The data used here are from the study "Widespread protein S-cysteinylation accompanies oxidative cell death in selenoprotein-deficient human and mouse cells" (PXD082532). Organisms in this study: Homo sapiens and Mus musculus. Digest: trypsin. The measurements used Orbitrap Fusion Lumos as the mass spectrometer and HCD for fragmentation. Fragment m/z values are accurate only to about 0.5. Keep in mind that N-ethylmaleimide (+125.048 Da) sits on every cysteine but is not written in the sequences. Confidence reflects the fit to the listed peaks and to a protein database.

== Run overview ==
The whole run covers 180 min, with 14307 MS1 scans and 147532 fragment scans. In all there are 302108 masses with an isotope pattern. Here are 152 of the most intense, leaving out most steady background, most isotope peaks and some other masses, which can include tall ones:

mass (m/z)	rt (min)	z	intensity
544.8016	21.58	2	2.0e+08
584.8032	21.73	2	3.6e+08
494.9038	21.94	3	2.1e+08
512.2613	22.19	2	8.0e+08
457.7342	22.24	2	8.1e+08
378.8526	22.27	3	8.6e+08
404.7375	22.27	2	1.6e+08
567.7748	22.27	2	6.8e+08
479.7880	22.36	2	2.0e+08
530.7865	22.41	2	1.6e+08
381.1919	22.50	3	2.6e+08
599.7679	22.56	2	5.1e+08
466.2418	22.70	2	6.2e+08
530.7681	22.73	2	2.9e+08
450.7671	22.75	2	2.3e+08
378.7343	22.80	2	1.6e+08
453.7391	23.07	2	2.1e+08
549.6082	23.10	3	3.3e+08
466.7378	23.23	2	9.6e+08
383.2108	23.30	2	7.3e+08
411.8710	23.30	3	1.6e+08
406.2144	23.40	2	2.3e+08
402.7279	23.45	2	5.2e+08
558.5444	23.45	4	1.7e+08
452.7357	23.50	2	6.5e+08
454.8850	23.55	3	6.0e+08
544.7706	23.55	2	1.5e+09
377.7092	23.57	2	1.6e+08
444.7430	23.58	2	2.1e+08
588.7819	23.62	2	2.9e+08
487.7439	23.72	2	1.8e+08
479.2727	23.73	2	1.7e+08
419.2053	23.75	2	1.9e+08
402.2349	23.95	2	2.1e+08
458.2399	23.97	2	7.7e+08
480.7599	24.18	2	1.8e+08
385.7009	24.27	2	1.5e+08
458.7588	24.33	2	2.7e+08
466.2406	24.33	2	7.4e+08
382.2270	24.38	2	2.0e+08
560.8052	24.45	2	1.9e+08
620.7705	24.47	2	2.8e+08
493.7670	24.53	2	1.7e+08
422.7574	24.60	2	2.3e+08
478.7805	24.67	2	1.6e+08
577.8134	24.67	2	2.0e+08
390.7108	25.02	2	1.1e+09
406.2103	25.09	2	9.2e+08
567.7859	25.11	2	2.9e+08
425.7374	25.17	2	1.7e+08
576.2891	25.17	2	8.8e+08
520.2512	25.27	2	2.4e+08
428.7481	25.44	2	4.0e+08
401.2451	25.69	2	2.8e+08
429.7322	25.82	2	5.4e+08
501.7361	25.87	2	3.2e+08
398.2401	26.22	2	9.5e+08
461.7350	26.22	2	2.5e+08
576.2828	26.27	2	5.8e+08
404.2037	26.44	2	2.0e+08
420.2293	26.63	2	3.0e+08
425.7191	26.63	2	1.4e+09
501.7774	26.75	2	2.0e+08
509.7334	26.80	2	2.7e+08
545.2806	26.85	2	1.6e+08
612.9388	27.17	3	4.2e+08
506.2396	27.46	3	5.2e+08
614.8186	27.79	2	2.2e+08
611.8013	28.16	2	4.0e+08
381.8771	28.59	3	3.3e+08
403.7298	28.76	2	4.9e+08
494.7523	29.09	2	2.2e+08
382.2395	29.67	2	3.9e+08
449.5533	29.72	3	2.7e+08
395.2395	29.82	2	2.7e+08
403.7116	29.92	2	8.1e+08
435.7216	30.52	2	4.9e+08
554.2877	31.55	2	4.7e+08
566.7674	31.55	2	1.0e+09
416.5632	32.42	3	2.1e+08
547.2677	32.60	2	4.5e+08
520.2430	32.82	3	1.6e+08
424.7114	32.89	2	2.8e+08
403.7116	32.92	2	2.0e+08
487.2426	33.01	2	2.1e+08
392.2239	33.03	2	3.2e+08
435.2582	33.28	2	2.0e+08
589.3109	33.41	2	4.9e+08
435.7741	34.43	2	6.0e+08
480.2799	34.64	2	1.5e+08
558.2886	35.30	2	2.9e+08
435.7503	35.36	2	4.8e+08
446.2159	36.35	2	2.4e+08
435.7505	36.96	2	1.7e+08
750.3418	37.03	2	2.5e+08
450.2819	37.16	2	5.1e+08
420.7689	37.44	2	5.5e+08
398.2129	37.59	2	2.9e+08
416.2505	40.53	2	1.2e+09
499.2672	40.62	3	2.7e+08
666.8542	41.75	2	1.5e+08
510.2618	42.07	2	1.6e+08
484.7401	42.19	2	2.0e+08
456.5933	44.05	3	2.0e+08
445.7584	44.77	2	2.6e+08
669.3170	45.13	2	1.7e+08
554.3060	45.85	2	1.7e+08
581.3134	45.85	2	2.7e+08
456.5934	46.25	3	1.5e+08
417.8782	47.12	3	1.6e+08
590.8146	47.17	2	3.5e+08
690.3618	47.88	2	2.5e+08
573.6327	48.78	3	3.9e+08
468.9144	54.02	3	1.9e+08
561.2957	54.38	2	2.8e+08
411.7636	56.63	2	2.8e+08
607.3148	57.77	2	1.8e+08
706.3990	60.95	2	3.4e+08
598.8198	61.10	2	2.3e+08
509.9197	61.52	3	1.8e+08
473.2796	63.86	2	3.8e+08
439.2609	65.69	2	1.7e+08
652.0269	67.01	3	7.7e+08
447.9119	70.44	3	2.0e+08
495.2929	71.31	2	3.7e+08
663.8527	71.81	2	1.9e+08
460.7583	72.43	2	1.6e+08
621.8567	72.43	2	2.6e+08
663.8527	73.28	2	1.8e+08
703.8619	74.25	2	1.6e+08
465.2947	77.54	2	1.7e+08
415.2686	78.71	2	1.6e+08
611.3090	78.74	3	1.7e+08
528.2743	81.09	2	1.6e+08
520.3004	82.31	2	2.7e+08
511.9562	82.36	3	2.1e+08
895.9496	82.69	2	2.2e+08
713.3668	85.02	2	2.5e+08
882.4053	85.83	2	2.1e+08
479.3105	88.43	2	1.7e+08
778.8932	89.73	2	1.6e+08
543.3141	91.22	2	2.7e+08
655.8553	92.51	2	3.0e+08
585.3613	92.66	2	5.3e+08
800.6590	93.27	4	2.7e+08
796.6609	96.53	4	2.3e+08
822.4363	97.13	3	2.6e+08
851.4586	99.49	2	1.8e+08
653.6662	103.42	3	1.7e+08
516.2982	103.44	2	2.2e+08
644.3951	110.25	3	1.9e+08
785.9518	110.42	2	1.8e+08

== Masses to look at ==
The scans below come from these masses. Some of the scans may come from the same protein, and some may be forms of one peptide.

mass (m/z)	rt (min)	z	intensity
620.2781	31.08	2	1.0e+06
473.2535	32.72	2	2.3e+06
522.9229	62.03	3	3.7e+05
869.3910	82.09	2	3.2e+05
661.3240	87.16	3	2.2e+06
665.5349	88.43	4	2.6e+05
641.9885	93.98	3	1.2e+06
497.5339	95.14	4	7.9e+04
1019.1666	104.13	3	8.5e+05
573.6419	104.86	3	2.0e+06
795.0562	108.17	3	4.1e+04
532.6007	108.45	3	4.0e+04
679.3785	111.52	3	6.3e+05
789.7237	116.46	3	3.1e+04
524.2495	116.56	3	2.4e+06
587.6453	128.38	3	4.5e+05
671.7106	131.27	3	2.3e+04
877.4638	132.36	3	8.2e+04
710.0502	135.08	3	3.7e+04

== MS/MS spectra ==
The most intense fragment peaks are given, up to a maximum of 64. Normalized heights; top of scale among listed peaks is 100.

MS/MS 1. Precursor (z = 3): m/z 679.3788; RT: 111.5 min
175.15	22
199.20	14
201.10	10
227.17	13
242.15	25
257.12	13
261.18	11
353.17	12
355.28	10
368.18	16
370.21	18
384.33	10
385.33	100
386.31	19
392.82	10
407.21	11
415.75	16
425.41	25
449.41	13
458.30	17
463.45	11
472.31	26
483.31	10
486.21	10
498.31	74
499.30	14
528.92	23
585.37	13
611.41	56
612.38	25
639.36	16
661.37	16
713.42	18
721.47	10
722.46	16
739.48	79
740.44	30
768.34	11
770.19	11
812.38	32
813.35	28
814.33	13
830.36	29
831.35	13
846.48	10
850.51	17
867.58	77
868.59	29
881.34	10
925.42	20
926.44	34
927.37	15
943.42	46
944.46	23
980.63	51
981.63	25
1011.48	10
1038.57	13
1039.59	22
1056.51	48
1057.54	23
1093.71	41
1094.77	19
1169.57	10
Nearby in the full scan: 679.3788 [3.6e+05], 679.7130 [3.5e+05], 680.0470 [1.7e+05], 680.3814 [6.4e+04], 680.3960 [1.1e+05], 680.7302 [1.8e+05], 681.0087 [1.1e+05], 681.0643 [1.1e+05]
Top candidate: CKEENTIILQQLLPLR (confident)
Protein: Neurolysin, mitochondrial (NLN, Q9BYT8, Homo sapiens)
Identified fragments: y(1) at 175.15, a(1) at 201.10, y(6)++ at 370.21, y(3) at 385.33, y(3) M+1 at 386.31, b(6)++ at 415.75, a(3) at 458.30, b(7)++ at 472.31, b(3) at 486.21, y(4) at 498.31, y(4) M+1 at 499.30, b(8)++ at 528.92, b(9)++ at 585.37, y(5) at 611.41, y(5) M+1 at 612.38, b(11)++ at 713.42, y(6)-H2O at 721.47, y(6)-NH3 at 722.46, y(6) at 739.48, y(6) M+1 at 740.44, b(12)++ at 770.19, b(6)-H2O at 812.38, b(6) at 830.36, b(6) M+1 at 831.35, y(7)-NH3 at 850.51, y(7) at 867.58, y(7) M+1 at 868.59, b(7)-H2O at 925.42, b(7)-NH3 at 926.44, b(7)-NH3 M+1 at 927.37, b(7) at 943.42, b(7) M+1 at 944.46, y(8) at 980.63, y(8) M+1 at 981.63, b(8) at 1056.51, b(8) M+1 at 1057.54, y(9) at 1093.71, y(9) M+1 at 1094.77, b(9) at 1169.57

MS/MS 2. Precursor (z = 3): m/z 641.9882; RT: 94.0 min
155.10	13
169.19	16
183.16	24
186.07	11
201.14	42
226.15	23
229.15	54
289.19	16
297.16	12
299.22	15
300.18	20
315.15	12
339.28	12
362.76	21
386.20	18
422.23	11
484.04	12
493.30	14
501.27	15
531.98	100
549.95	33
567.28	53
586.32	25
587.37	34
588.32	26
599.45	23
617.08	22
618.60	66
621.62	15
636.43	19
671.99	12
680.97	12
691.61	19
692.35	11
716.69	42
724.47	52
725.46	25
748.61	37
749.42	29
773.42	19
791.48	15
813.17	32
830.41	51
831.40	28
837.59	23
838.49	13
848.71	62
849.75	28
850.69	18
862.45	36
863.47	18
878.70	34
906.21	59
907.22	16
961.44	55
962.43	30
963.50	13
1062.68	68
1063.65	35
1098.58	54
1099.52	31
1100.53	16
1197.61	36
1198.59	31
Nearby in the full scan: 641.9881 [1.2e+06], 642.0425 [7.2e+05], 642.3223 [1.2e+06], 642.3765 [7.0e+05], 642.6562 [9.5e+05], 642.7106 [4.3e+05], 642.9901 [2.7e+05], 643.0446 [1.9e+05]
Top candidate: LDAENAIVHMGGQWLGGR (confident)
Protein: Nucleolysin TIAR (TIAL1, Q01085, Homo sapiens)
Identified fragments: a(2) at 201.14, b(2) at 229.15, y(3) at 289.19, b(3) at 300.18, y(10)++ at 549.95, b(11)-H2O++ at 567.28, a(6) at 586.32, y(5) at 588.32, y(11)++ at 599.45, y(13)++ at 691.61, y(14)++ at 748.61, y(7) at 773.42, y(15)++ at 813.17, y(8) at 830.41, y(8) M+1 at 831.40, y(16)++ at 848.71, y(17)++ at 906.21, y(9) at 961.44, y(9) M+1 at 962.43, y(10) at 1098.58, y(10) M+1 at 1099.52, y(11) at 1197.61, y(11) M+1 at 1198.59

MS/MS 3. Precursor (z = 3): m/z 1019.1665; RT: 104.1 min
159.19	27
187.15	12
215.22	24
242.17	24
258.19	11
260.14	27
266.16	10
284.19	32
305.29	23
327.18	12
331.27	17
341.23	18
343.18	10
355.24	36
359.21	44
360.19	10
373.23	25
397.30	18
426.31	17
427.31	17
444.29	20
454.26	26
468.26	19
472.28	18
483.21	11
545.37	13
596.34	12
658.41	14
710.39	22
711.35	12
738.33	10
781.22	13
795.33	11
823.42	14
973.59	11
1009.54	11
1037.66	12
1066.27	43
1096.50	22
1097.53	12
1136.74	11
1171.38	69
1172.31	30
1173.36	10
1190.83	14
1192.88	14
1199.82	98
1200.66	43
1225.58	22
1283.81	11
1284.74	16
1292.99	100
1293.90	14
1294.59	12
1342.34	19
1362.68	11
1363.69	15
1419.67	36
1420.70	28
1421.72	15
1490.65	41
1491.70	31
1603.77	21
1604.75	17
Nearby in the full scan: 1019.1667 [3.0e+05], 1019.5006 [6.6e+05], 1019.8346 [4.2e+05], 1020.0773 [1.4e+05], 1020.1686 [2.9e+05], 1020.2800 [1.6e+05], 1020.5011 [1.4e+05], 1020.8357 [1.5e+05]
Top candidate: ITSAVWGPLGECIIAGHESGELNQYSAK (confident)
Protein: Eukaryotic translation initiation factor 3 subunit I (EIF3I, Q13347, Homo sapiens)
Identified fragments: W immonium at 159.19, a(2) at 187.15, b(2) at 215.22, b(3)-H2O at 284.19, y(3) at 305.29, b(4)-H2O at 355.24, b(4) at 373.23, a(5) at 444.29, b(5)-H2O at 454.26, y(4) at 468.26, b(5) at 472.28, y(5) at 596.34, b(6) at 658.41, y(6) at 710.39, y(6) M+1 at 711.35, y(21)+++ at 781.22, y(7) at 823.42, y(9) at 1009.54, y(18)++ at 1037.66, y(19)++ at 1066.27, y(10) at 1096.50, y(10) M+1 at 1097.53, y(21)++ at 1171.38, y(22)++ at 1199.82, y(11) at 1225.58, y(23)-H2O++ at 1283.81, y(23)++ at 1292.99, b(24)++ at 1294.59, y(24)++ at 1342.34, y(12) at 1362.68, y(13) at 1419.67, y(13) M+1 at 1420.70, y(14) at 1490.65, y(14) M+1 at 1491.70, y(15) at 1603.77, y(15) M+1 at 1604.75

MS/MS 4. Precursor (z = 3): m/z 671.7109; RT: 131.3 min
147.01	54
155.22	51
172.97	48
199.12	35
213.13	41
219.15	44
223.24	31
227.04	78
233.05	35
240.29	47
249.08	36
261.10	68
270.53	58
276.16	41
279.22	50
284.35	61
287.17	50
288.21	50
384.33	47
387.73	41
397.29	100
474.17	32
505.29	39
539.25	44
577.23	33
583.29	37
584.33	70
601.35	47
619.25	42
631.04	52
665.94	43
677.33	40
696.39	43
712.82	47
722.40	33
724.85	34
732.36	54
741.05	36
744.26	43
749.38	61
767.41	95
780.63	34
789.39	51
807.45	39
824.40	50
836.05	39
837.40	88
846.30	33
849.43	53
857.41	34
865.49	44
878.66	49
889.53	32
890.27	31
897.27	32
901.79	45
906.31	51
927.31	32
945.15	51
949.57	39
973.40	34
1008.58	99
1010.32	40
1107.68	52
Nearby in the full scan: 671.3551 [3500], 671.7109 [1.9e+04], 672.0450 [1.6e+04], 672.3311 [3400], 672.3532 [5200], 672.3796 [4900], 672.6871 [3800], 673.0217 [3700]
Top candidate: (ac)-LQIFFTNVIQALGEHLK (leaning)
Protein: Cyclin-C (CCNC, P24863, Homo sapiens), if the peptide is right
Identified fragments: y(1) at 147.01, y(3) or b(3) at 397.29, y(9)++ at 505.29, y(5) at 583.29, prec-H2O+++ at 665.94, y(6) at 696.39, y(7) at 767.41, y(15)++ at 865.49, y(9) at 1008.58, y(10) at 1107.68

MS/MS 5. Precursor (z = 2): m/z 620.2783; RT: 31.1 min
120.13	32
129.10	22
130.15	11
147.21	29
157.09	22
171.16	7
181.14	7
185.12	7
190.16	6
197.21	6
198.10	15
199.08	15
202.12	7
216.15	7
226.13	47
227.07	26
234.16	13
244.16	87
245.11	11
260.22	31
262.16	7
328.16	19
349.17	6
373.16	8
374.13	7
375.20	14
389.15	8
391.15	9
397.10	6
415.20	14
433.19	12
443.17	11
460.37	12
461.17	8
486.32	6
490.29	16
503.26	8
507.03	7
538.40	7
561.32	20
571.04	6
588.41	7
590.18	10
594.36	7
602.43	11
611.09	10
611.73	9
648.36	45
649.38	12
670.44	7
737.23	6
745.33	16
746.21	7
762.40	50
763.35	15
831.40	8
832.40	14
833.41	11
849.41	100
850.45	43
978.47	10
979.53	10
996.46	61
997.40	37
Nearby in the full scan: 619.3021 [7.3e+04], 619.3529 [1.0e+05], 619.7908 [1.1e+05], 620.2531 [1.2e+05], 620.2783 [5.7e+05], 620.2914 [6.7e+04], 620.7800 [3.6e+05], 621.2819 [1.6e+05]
Top candidate: (ac)-SNFSNSADDIK (leaning)
Protein: Chromobox protein homolog 5 (CBX5, P45973, Homo sapiens), if the peptide is right
Identified fragments: F immonium at 120.13, y(1)-H2O at 129.10, y(1) at 147.21, a(2) at 216.15, b(2)-H2O at 226.13, b(2) at 244.16, y(2) at 260.22, b(3)-H2O at 373.16, y(3) at 375.20, b(3) at 391.15, y(4) at 490.29, y(5) at 561.32, y(6) at 648.36, y(6) M+1 at 649.38, y(7)-NH3 at 745.33, y(7)-NH3 M+1 at 746.21, y(7) at 762.40, y(7) M+1 at 763.35, y(8)-H2O at 831.40, y(8)-NH3 at 832.40, y(8) at 849.41, y(8) M+1 at 850.45, y(9)-H2O at 978.47, y(9) at 996.46, y(9) M+1 at 997.40

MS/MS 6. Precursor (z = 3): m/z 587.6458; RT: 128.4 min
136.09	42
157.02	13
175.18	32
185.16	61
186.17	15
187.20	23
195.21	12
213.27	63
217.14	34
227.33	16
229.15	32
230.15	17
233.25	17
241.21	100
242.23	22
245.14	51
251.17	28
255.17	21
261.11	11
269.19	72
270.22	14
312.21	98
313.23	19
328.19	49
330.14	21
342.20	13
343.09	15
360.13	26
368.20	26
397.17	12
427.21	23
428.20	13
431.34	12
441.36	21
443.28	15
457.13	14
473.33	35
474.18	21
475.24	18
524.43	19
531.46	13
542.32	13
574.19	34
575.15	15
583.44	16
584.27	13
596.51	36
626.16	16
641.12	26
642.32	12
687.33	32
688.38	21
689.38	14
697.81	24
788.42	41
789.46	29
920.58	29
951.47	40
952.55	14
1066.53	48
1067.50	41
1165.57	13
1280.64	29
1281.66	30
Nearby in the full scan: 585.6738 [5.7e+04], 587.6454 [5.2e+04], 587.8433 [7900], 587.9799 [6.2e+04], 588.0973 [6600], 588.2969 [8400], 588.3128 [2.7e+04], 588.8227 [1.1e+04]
Top candidate: (ac)-LLVLDVDYTLFDHR (leaning)
Protein: Ubiquitin-like domain-containing CTD phosphatase 1 (UBLCP1, Q8WVY7, Homo sapiens), if the peptide is right
Identified fragments: Y immonium at 136.09, y(1) at 175.18, a(2) at 241.21, b(2)-H2O at 251.17, b(2) at 269.19, y(2) at 312.21, b(3) at 368.20, y(3) at 427.21, y(4) at 574.19, y(4) M+1 at 575.15, y(9)++ at 583.44, b(5) at 596.51, y(10)++ at 641.12, y(5) at 687.33, y(11)++ at 697.81, y(6) at 788.42, y(7) at 951.47, y(7) M+1 at 952.55, y(8) at 1066.53, y(9) at 1165.57, y(10) at 1280.64

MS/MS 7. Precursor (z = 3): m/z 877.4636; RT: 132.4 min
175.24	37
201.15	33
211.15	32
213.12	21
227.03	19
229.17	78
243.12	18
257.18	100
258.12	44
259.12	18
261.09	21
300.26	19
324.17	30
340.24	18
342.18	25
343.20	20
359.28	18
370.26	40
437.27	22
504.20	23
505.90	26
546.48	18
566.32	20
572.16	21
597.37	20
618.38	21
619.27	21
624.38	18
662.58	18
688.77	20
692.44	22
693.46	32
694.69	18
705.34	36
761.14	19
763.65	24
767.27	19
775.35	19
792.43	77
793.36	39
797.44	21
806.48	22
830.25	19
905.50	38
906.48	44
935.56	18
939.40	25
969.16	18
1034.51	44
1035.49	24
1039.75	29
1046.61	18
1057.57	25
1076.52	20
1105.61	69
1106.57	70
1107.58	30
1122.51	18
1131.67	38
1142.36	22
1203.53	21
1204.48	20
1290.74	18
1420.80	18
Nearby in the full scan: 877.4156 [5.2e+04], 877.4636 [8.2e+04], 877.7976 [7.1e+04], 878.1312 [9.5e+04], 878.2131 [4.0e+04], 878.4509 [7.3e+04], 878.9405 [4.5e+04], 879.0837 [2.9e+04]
Top candidate: (ac)-TLLPLLLESSTESVAEISSNSLER (tentative)
Protein: E3 ubiquitin-protein ligase UBR4 (UBR4, Q5T4S7, Homo sapiens), if the peptide is right
Identified fragments: y(1) at 175.24, a(2) at 229.17, b(2) at 257.18, a(3) at 342.18, b(3) at 370.26, y(4) at 504.20, y(5) at 618.38, b(6) at 693.46, y(6) at 705.34, b(14)++ at 763.65, y(7)-NH3 at 775.35, y(7) at 792.43, y(7) M+1 at 793.36, b(7) at 806.48, y(8) at 905.50, b(8) at 935.56, y(9) at 1034.51, y(9) M+1 at 1035.49, y(10) at 1105.61, y(13) at 1420.80

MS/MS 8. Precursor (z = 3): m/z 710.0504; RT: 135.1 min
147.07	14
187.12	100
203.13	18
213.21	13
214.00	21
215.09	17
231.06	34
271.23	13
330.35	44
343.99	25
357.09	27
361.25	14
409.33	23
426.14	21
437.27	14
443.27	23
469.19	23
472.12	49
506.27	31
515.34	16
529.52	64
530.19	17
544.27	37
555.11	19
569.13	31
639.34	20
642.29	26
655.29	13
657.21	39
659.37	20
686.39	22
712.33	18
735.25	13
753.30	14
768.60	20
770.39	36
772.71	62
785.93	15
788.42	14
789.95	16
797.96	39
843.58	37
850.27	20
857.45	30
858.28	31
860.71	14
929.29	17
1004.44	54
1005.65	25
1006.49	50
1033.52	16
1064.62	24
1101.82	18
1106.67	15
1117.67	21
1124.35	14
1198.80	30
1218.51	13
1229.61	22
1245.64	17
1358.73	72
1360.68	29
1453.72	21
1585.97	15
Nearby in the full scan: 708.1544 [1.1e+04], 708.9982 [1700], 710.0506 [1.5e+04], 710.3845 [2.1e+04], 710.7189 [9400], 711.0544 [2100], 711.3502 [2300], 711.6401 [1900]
Top candidate: DVTEVLILQLFSQIGPCK (confident)
Protein: Nucleolysin TIAR (TIAL1, Q01085, Homo sapiens)
Identified fragments: y(1) at 147.07, a(2) at 187.12, y(2)-H2O at 357.09, y(3) at 472.12, b(9)++ at 506.27, b(5) at 544.27, b(6)-H2O at 639.34, y(5) at 642.29, b(6) at 657.21, y(6)-NH3 at 753.30, y(6) or b(7) at 770.39, y(7) at 857.45, y(8) at 1004.44, y(9) at 1117.67, y(10) at 1245.64, y(11) or b(12) at 1358.73, y(12)-H2O at 1453.72

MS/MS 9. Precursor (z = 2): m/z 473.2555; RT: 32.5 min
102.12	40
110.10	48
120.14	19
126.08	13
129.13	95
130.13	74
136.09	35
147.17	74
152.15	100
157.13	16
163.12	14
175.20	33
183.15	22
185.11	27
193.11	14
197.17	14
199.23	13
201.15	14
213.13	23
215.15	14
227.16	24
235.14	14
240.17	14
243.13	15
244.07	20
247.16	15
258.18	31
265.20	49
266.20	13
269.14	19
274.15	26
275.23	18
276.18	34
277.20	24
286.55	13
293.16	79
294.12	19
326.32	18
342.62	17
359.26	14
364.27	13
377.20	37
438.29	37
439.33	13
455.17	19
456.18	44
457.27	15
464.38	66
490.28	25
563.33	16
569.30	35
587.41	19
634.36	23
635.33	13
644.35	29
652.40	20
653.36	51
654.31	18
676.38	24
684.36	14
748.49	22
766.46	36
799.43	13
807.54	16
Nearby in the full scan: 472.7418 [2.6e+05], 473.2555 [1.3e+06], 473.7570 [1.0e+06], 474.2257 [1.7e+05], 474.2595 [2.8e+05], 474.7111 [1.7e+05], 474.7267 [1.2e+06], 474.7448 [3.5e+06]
Top candidate: (ac)-HLYLTEK (fairly confident)
Protein: E3 ubiquitin-protein ligase UBR4 (UBR4, Q5T4S7, Homo sapiens)
Identified fragments: H immonium at 110.10, y(1)-H2O at 129.13, Y immonium at 136.09, y(1) at 147.17, a(1) at 152.15, a(2) at 265.20, y(2) at 276.18, b(2) at 293.16, y(3) at 377.20, b(3)-H2O at 438.29, b(3)-H2O M+1 at 439.33, b(3) at 456.18, b(3) M+1 at 457.27, prec-H2O++ at 464.38, y(4) at 490.28, b(4) at 569.30, b(5)-H2O at 652.40, y(5) at 653.36, y(5) M+1 at 654.31, y(6) at 766.46, b(6) at 799.43

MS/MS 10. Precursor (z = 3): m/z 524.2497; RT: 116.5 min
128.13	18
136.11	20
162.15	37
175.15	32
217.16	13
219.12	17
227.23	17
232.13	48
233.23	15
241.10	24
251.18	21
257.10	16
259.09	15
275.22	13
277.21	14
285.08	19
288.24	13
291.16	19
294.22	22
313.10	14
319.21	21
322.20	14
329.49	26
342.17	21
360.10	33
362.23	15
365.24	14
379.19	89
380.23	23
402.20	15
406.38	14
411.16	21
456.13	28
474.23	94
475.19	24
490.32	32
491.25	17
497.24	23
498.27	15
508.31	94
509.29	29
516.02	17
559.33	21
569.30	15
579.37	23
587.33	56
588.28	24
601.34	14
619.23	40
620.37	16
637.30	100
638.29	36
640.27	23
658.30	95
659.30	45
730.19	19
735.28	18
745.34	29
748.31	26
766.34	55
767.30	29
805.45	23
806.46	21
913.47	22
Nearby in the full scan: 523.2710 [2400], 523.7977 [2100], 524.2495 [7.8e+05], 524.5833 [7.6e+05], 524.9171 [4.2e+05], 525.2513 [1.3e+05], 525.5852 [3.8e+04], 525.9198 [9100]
Top candidate: (ac)-FFHLAFEEEFGR (leaning)
Protein: Eukaryotic translation initiation factor 3 subunit I (EIF3I, Q13347, Homo sapiens), if the peptide is right
Identified fragments: a(1) at 162.15, y(1) at 175.15, y(2) at 232.13, b(4)++ at 294.22, y(5)++ or b(2)-H2O at 319.21, y(3)-NH3 at 362.23, y(3) at 379.19, y(3) M+1 at 380.23, b(3) at 474.23, b(3) M+1 at 475.19, y(4) at 508.31, y(4) M+1 at 509.29, a(4) at 559.33, b(4)-H2O at 569.30, b(4) at 587.33, b(4) M+1 at 588.28, y(5) at 637.30, y(5) M+1 at 638.29, b(5) at 658.30, b(5) M+1 at 659.30, y(6) at 766.34, y(6) M+1 at 767.30, b(6) at 805.45, y(7) at 913.47

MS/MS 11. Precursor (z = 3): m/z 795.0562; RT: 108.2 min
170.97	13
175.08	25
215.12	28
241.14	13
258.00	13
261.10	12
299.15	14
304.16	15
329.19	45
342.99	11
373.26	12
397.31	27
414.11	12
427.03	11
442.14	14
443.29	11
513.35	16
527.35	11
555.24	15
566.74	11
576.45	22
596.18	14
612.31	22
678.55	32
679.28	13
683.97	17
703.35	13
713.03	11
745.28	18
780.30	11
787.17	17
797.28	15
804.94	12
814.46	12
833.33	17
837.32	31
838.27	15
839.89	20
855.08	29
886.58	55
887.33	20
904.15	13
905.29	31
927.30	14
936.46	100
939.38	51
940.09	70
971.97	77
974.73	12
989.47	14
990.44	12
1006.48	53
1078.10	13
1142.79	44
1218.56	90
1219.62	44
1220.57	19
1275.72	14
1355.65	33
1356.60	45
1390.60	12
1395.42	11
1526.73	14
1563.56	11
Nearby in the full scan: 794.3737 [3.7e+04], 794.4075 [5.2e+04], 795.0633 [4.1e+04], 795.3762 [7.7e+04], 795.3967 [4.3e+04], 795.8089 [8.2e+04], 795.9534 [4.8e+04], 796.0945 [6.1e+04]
Top candidate: VDNLAVVM(ox)GLHPDYFTSFWR (confident)
Protein: Sestrin-2 (SESN2, P58004, Homo sapiens)
Identified fragments: y(1) at 175.08, b(2) at 215.12, b(3) at 329.19, b(4) at 442.14, b(5) at 513.35, b(6) at 612.31, y(10)++ at 678.55, y(5)-NH3 at 679.28, y(13)++ at 837.32, y(14)++ at 886.58, y(16)++ at 971.97, y(7)-NH3 at 989.47, y(7) at 1006.48, y(19)++ at 1142.79, y(9) at 1218.56, y(9) M+1 at 1219.62, y(10) at 1355.65

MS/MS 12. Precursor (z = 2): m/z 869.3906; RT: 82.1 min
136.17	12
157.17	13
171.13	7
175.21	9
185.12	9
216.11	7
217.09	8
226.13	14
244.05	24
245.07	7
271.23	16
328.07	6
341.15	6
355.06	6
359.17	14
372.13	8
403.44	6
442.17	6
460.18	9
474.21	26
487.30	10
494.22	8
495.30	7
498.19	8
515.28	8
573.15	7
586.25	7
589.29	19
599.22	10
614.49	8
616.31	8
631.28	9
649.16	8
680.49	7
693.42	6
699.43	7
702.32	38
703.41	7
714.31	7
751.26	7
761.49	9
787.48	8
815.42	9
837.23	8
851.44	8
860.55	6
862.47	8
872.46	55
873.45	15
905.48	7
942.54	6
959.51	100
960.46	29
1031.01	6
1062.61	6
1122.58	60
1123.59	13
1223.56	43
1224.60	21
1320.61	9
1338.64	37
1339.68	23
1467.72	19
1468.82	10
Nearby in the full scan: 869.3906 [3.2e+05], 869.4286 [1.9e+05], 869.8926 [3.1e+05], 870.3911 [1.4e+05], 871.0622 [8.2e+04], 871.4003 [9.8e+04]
Top candidate: GVNEDTYSGILDCAR (confident)
Protein: Mitochondrial glutamate carrier 1 (SLC25A22, Q9H936, Homo sapiens)
Identified fragments: Y immonium at 136.17, b(2) at 157.17, y(1) at 175.21, b(3) at 271.23, y(3) at 474.21, a(5) at 487.30, b(5)-NH3 at 498.19, b(5) at 515.28, y(4) at 589.29, b(6)-NH3 at 599.22, b(6) at 616.31, y(5) at 702.32, y(5) M+1 at 703.41, b(7)-H2O at 761.49, y(6) at 815.42, prec-H2O++ at 860.55, y(7) at 872.46, y(7) M+1 at 873.45, b(9)-H2O at 905.48, y(8)-NH3 at 942.54, y(8) at 959.51, y(8) M+1 at 960.46, y(9) at 1122.58, y(9) M+1 at 1123.59, y(10) at 1223.56, y(10) M+1 at 1224.60, y(11)-H2O at 1320.61, y(11) at 1338.64, y(11) M+1 at 1339.68, y(12) at 1467.72, y(12) M+1 at 1468.82

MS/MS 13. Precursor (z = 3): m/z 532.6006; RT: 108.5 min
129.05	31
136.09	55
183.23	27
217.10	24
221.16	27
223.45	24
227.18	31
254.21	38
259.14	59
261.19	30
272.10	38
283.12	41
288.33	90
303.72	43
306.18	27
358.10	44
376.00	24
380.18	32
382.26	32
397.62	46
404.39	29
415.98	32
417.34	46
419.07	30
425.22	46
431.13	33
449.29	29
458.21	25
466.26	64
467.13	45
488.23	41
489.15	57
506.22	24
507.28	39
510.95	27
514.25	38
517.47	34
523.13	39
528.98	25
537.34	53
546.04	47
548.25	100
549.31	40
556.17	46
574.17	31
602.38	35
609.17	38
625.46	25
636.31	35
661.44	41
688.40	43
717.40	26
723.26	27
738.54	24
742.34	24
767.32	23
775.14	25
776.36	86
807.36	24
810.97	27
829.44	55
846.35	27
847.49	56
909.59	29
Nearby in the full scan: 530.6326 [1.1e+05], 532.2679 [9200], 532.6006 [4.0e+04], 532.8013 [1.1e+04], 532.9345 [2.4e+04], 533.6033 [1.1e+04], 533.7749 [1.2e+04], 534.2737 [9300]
Top candidate: (ac)-QTFSPFGQIMEIR (fairly confident)
Protein: Nucleolysin TIAR (TIAL1, Q01085, Homo sapiens) (or a close relative)
Identified fragments: b(2) at 272.10, y(2) at 288.33, b(6)++ at 376.00, b(7)++ at 404.39, y(3) at 417.34, b(3) at 419.07, b(4) at 506.22, y(9)++ at 546.04, y(4) at 548.25, y(4) M+1 at 549.31, y(5) at 661.44, b(7) at 807.36, y(7) at 846.35

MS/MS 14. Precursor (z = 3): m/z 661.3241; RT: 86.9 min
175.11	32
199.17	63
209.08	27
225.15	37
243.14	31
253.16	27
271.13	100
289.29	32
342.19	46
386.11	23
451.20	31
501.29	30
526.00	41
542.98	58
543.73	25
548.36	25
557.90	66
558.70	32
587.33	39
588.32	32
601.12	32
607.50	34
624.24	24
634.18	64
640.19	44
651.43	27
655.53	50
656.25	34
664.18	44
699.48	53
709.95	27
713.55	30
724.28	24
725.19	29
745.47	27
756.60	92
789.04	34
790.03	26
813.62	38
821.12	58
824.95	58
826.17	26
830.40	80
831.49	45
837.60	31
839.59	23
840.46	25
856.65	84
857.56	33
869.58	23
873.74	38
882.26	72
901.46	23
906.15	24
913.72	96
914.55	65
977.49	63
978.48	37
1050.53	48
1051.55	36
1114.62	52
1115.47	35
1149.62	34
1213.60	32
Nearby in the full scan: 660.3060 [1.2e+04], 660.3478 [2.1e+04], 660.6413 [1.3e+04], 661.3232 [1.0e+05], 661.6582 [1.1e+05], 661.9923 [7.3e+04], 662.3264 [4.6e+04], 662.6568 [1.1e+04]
Relative to scan 2, this peptide measures about 58.01 Da heavier. Recurring here: that scan's y(3), y(5) and y(8).
Top candidate: (ac)-LDAENAIVHM(ox)GGQWLGGR (leaning)
Protein: Nucleolysin TIAR (TIAL1, Q01085, Homo sapiens), if the peptide is right
Identified fragments: y(1) at 175.11, a(2) at 243.14, b(2)-H2O at 253.16, b(2) at 271.13, y(3) at 289.29, b(3) at 342.19, y(10)++ at 557.90, y(5) at 588.32, y(11)++ at 607.50, b(12)++ at 634.18, prec-H2O+++ at 655.53, b(6) at 656.25, y(12)++ at 664.18, y(13)++ at 699.48, y(14)++ at 756.60, y(15)++ at 821.12, y(8) at 830.40, y(8) M+1 at 831.49, a(8) at 840.46, y(16)++ at 856.65, y(9) at 977.49, y(9) M+1 at 978.48, y(10) at 1114.62, y(10) M+1 at 1115.47, y(11) at 1213.60

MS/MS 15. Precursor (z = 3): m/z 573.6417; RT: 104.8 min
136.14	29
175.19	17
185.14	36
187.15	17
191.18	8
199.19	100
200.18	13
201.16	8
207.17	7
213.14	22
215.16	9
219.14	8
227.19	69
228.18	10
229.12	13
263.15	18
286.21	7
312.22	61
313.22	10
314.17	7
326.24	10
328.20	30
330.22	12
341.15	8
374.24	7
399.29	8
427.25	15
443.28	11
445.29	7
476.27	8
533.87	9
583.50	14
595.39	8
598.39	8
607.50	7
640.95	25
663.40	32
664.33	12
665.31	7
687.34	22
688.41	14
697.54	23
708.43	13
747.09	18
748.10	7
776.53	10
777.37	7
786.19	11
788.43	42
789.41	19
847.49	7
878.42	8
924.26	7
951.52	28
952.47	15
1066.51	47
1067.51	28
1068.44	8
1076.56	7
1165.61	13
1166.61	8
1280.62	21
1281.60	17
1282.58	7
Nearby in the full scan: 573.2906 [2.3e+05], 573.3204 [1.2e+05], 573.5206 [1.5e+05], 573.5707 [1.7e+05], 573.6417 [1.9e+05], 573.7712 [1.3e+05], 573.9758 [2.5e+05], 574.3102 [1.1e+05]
Top candidate: LLVLDVDYTLFDHR (confident)
Protein: Ubiquitin-like domain-containing CTD phosphatase 1 (UBLCP1, Q8WVY7, Homo sapiens)
Identified fragments: Y immonium at 136.14, y(1) at 175.19, a(2) at 199.19, b(2) at 227.19, y(2) at 312.22, b(3) at 326.24, y(3) at 427.25, y(7)++ at 476.27, y(8)++ at 533.87, y(9)++ at 583.50, y(10)++ at 640.95, y(5) at 687.34, y(11)++ at 697.54, y(12)++ at 747.09, y(6) at 788.43, y(6) M+1 at 789.41, y(7) at 951.52, y(7) M+1 at 952.47, y(8) at 1066.51, y(8) M+1 at 1067.51, y(9) at 1165.61, y(9) M+1 at 1166.61, y(10) at 1280.62, y(10) M+1 at 1281.60

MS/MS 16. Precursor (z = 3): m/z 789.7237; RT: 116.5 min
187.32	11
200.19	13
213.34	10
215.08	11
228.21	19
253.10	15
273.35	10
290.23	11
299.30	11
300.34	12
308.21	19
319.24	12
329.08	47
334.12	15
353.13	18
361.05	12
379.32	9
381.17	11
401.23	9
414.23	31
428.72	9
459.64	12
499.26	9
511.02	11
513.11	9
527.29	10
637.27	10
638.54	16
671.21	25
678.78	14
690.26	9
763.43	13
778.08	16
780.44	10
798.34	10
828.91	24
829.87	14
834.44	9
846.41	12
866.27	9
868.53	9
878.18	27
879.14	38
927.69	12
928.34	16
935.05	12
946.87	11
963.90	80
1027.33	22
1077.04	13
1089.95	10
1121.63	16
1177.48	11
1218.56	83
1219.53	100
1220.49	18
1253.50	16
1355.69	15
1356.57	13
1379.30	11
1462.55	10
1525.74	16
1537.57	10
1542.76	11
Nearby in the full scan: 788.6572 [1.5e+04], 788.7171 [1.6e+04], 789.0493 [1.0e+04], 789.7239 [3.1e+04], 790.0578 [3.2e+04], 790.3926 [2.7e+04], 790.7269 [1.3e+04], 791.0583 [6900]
Against scan 11, the neutral mass is about 16.00 Da lighter. Recurring here: scan 11's b(2), b(3), b(5), y(9), y(10) and y(10)++. Moved by the same mass, divided by the ion's charge: that scan's y(13)++ to 828.91, y(16)++ to 963.90.
Top candidate: VDNLAVVMGLHPDYFTSFWR (confident)
Protein: Sestrin-2 (SESN2, P58004, Homo sapiens)
Identified fragments: b(2) at 215.08, b(3) at 329.08, y(2) at 361.05, a(4) at 414.23, b(5) at 513.11, y(10)++ at 678.78, y(13)++ at 828.91, b(16)-H2O++ or y(14)++ at 878.18, y(15)++ at 928.34, y(16)++ at 963.90, y(18)++ at 1077.04, y(8) at 1121.63, y(9) at 1218.56, y(10) at 1355.69, y(10) M+1 at 1356.57, y(12) at 1525.74

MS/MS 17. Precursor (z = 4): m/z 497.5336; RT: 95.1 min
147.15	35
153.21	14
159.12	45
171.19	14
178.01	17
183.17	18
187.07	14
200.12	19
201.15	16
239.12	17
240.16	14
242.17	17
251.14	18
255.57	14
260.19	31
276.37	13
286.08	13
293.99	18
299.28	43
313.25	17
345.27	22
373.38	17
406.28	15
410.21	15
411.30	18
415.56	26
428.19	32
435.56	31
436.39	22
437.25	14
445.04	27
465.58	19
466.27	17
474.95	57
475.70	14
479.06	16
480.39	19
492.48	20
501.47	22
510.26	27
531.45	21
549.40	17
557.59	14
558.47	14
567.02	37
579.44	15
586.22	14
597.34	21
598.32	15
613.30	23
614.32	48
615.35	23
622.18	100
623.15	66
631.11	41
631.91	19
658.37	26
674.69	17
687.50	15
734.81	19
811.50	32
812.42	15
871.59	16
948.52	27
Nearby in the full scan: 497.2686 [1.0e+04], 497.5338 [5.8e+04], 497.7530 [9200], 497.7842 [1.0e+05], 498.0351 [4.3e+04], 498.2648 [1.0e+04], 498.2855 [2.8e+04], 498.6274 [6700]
Top candidate: (ac)-KQEWIQAIHSTIHLLK (fairly confident)
Protein: Switch-associated protein 70 (SWAP70, Q9UH65, Homo sapiens)
Identified fragments: y(1) at 147.15, W immonium at 159.12, b(1) at 171.19, y(2)-H2O at 242.17, y(2) at 260.19, b(2) at 299.28, y(3) at 373.38, y(7)++ at 406.28, b(3)-H2O at 410.21, b(3) at 428.19, y(8)++ at 474.95, y(4) at 510.26, y(9)++ at 531.45, y(10)++ at 567.02, b(4) at 614.32, b(4) M+1 at 615.35, y(11)++ at 631.11, y(12)++ at 687.50, y(7) at 811.50, y(7) M+1 at 812.42, y(8) at 948.52

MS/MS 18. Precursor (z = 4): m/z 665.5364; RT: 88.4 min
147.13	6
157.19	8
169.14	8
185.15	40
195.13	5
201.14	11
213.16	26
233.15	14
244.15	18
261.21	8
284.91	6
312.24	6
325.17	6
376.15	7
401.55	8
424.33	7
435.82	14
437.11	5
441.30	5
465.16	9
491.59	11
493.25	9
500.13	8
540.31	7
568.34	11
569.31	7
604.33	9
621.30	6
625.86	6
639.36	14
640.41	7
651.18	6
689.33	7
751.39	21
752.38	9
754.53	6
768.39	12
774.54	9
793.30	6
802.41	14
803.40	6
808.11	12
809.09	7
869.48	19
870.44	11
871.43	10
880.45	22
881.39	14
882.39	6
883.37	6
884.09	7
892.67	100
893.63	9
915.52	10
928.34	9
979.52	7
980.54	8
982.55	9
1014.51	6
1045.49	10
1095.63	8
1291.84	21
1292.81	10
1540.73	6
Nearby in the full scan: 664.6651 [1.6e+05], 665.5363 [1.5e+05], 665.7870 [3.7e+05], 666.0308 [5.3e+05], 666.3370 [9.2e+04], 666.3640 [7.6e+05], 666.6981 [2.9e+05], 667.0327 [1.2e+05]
Top candidate: M(ox)ITEHTSNDPYCFVEFYEHR (fairly confident)
Protein: Nucleolysin TIAR (TIAL1, Q01085, Homo sapiens)
Identified fragments: a(2) at 233.15, b(2) at 261.21, y(2) at 312.24, y(5)++ at 376.15, y(3)-NH3 at 424.33, y(3) at 441.30, y(4) at 604.33, y(5) at 751.39, y(5) M+1 at 752.38, y(11)++ at 808.11, y(6) at 880.45, y(6) M+1 at 881.39, y(7) at 979.52, b(9) at 1045.49

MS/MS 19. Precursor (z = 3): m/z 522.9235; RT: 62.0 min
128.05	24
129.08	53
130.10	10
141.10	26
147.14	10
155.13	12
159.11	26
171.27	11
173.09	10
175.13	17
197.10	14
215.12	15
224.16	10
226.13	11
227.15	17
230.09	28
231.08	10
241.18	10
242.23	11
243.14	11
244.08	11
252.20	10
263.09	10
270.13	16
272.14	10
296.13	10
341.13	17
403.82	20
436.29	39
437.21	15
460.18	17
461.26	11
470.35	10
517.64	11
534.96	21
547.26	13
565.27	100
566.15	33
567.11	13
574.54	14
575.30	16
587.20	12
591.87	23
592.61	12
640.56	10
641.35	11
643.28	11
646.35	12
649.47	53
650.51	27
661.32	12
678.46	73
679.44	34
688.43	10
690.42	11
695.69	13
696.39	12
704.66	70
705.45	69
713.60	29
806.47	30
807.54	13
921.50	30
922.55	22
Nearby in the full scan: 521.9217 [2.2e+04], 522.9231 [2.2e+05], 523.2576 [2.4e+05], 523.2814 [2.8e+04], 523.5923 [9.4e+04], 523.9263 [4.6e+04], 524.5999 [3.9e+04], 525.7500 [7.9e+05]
Top candidate: (ac)-VQDNFDKIEFNR (fairly confident)
Protein: Switch-associated protein 70 (SWAP70, Q9UH65, Homo sapiens)
Identified fragments: y(1) at 175.13, a(2) at 242.23, b(2)-H2O at 252.20, b(2) at 270.13, y(2)-NH3 at 272.14, y(6)++ at 403.82, y(3) at 436.29, y(3) M+1 at 437.21, y(8)++ at 534.96, y(4)-H2O at 547.26, y(4) at 565.27, y(4) M+1 at 566.15, y(9)++ at 591.87, b(5) at 646.35, y(10)++ at 649.47, y(5)-NH3 at 661.32, y(5) at 678.46, y(5) M+1 at 679.44, y(11)++ at 713.60, y(6) at 806.47, y(6) M+1 at 807.54, y(7) at 921.50, y(7) M+1 at 922.55

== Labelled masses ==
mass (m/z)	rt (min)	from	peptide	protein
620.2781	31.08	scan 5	(ac)-SNFSNSADDIK (uncertain)	CBX5, if the peptide is right
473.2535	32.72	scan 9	(ac)-HLYLTEK	UBR4
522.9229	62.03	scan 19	(ac)-VQDNFDKIEFNR	SWAP70
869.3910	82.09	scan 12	GVNEDTYSGILDCAR	SLC25A22
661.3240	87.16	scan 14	(ac)-LDAENAIVHM(ox)GGQWLGGR (uncertain)	TIAL1, if the peptide is right
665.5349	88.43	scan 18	M(ox)ITEHTSNDPYCFVEFYEHR	TIAL1
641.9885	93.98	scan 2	LDAENAIVHMGGQWLGGR	TIAL1
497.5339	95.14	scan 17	(ac)-KQEWIQAIHSTIHLLK	SWAP70
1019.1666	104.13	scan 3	ITSAVWGPLGECIIAGHESGELNQYSAK	EIF3I
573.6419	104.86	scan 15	LLVLDVDYTLFDHR	UBLCP1
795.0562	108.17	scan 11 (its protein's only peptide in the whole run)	VDNLAVVM(ox)GLHPDYFTSFWR	SESN2 (rests on one peptide)
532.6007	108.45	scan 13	(ac)-QTFSPFGQIMEIR	TIAL1 (or a close relative)
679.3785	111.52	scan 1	CKEENTIILQQLLPLR	NLN
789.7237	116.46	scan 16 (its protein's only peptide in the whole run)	VDNLAVVMGLHPDYFTSFWR	SESN2 (rests on one peptide)
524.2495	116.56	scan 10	(ac)-FFHLAFEEEFGR (uncertain)	EIF3I, if the peptide is right
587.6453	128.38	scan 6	(ac)-LLVLDVDYTLFDHR (uncertain)	UBLCP1, if the peptide is right
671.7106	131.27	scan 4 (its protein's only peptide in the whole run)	(ac)-LQIFFTNVIQALGEHLK (uncertain)	CCNC, if the peptide is right (rests on one peptide)
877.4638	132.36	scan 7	(ac)-TLLPLLLESSTESVAEISSNSLER (uncertain)	UBR4, if the peptide is right
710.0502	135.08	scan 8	DVTEVLILQLFSQIGPCK	TIAL1

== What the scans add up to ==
- Scans 2, 8, 13 and 18: 4 peptides of Nucleolysin TIAR (TIAL1, Q01085, Homo sapiens). These scans cover residues 19-36, 40-59, 149-166 and 223-235 of its 375 residues. 1 of the peptides could also come from a close relative. Scan 14 may belong here too.
- Scans 17 and 19: 2 peptides of Switch-associated protein 70 (SWAP70, Q9UH65, Homo sapiens). These scans cover residues 81-92 and 294-309 of its 585 residues.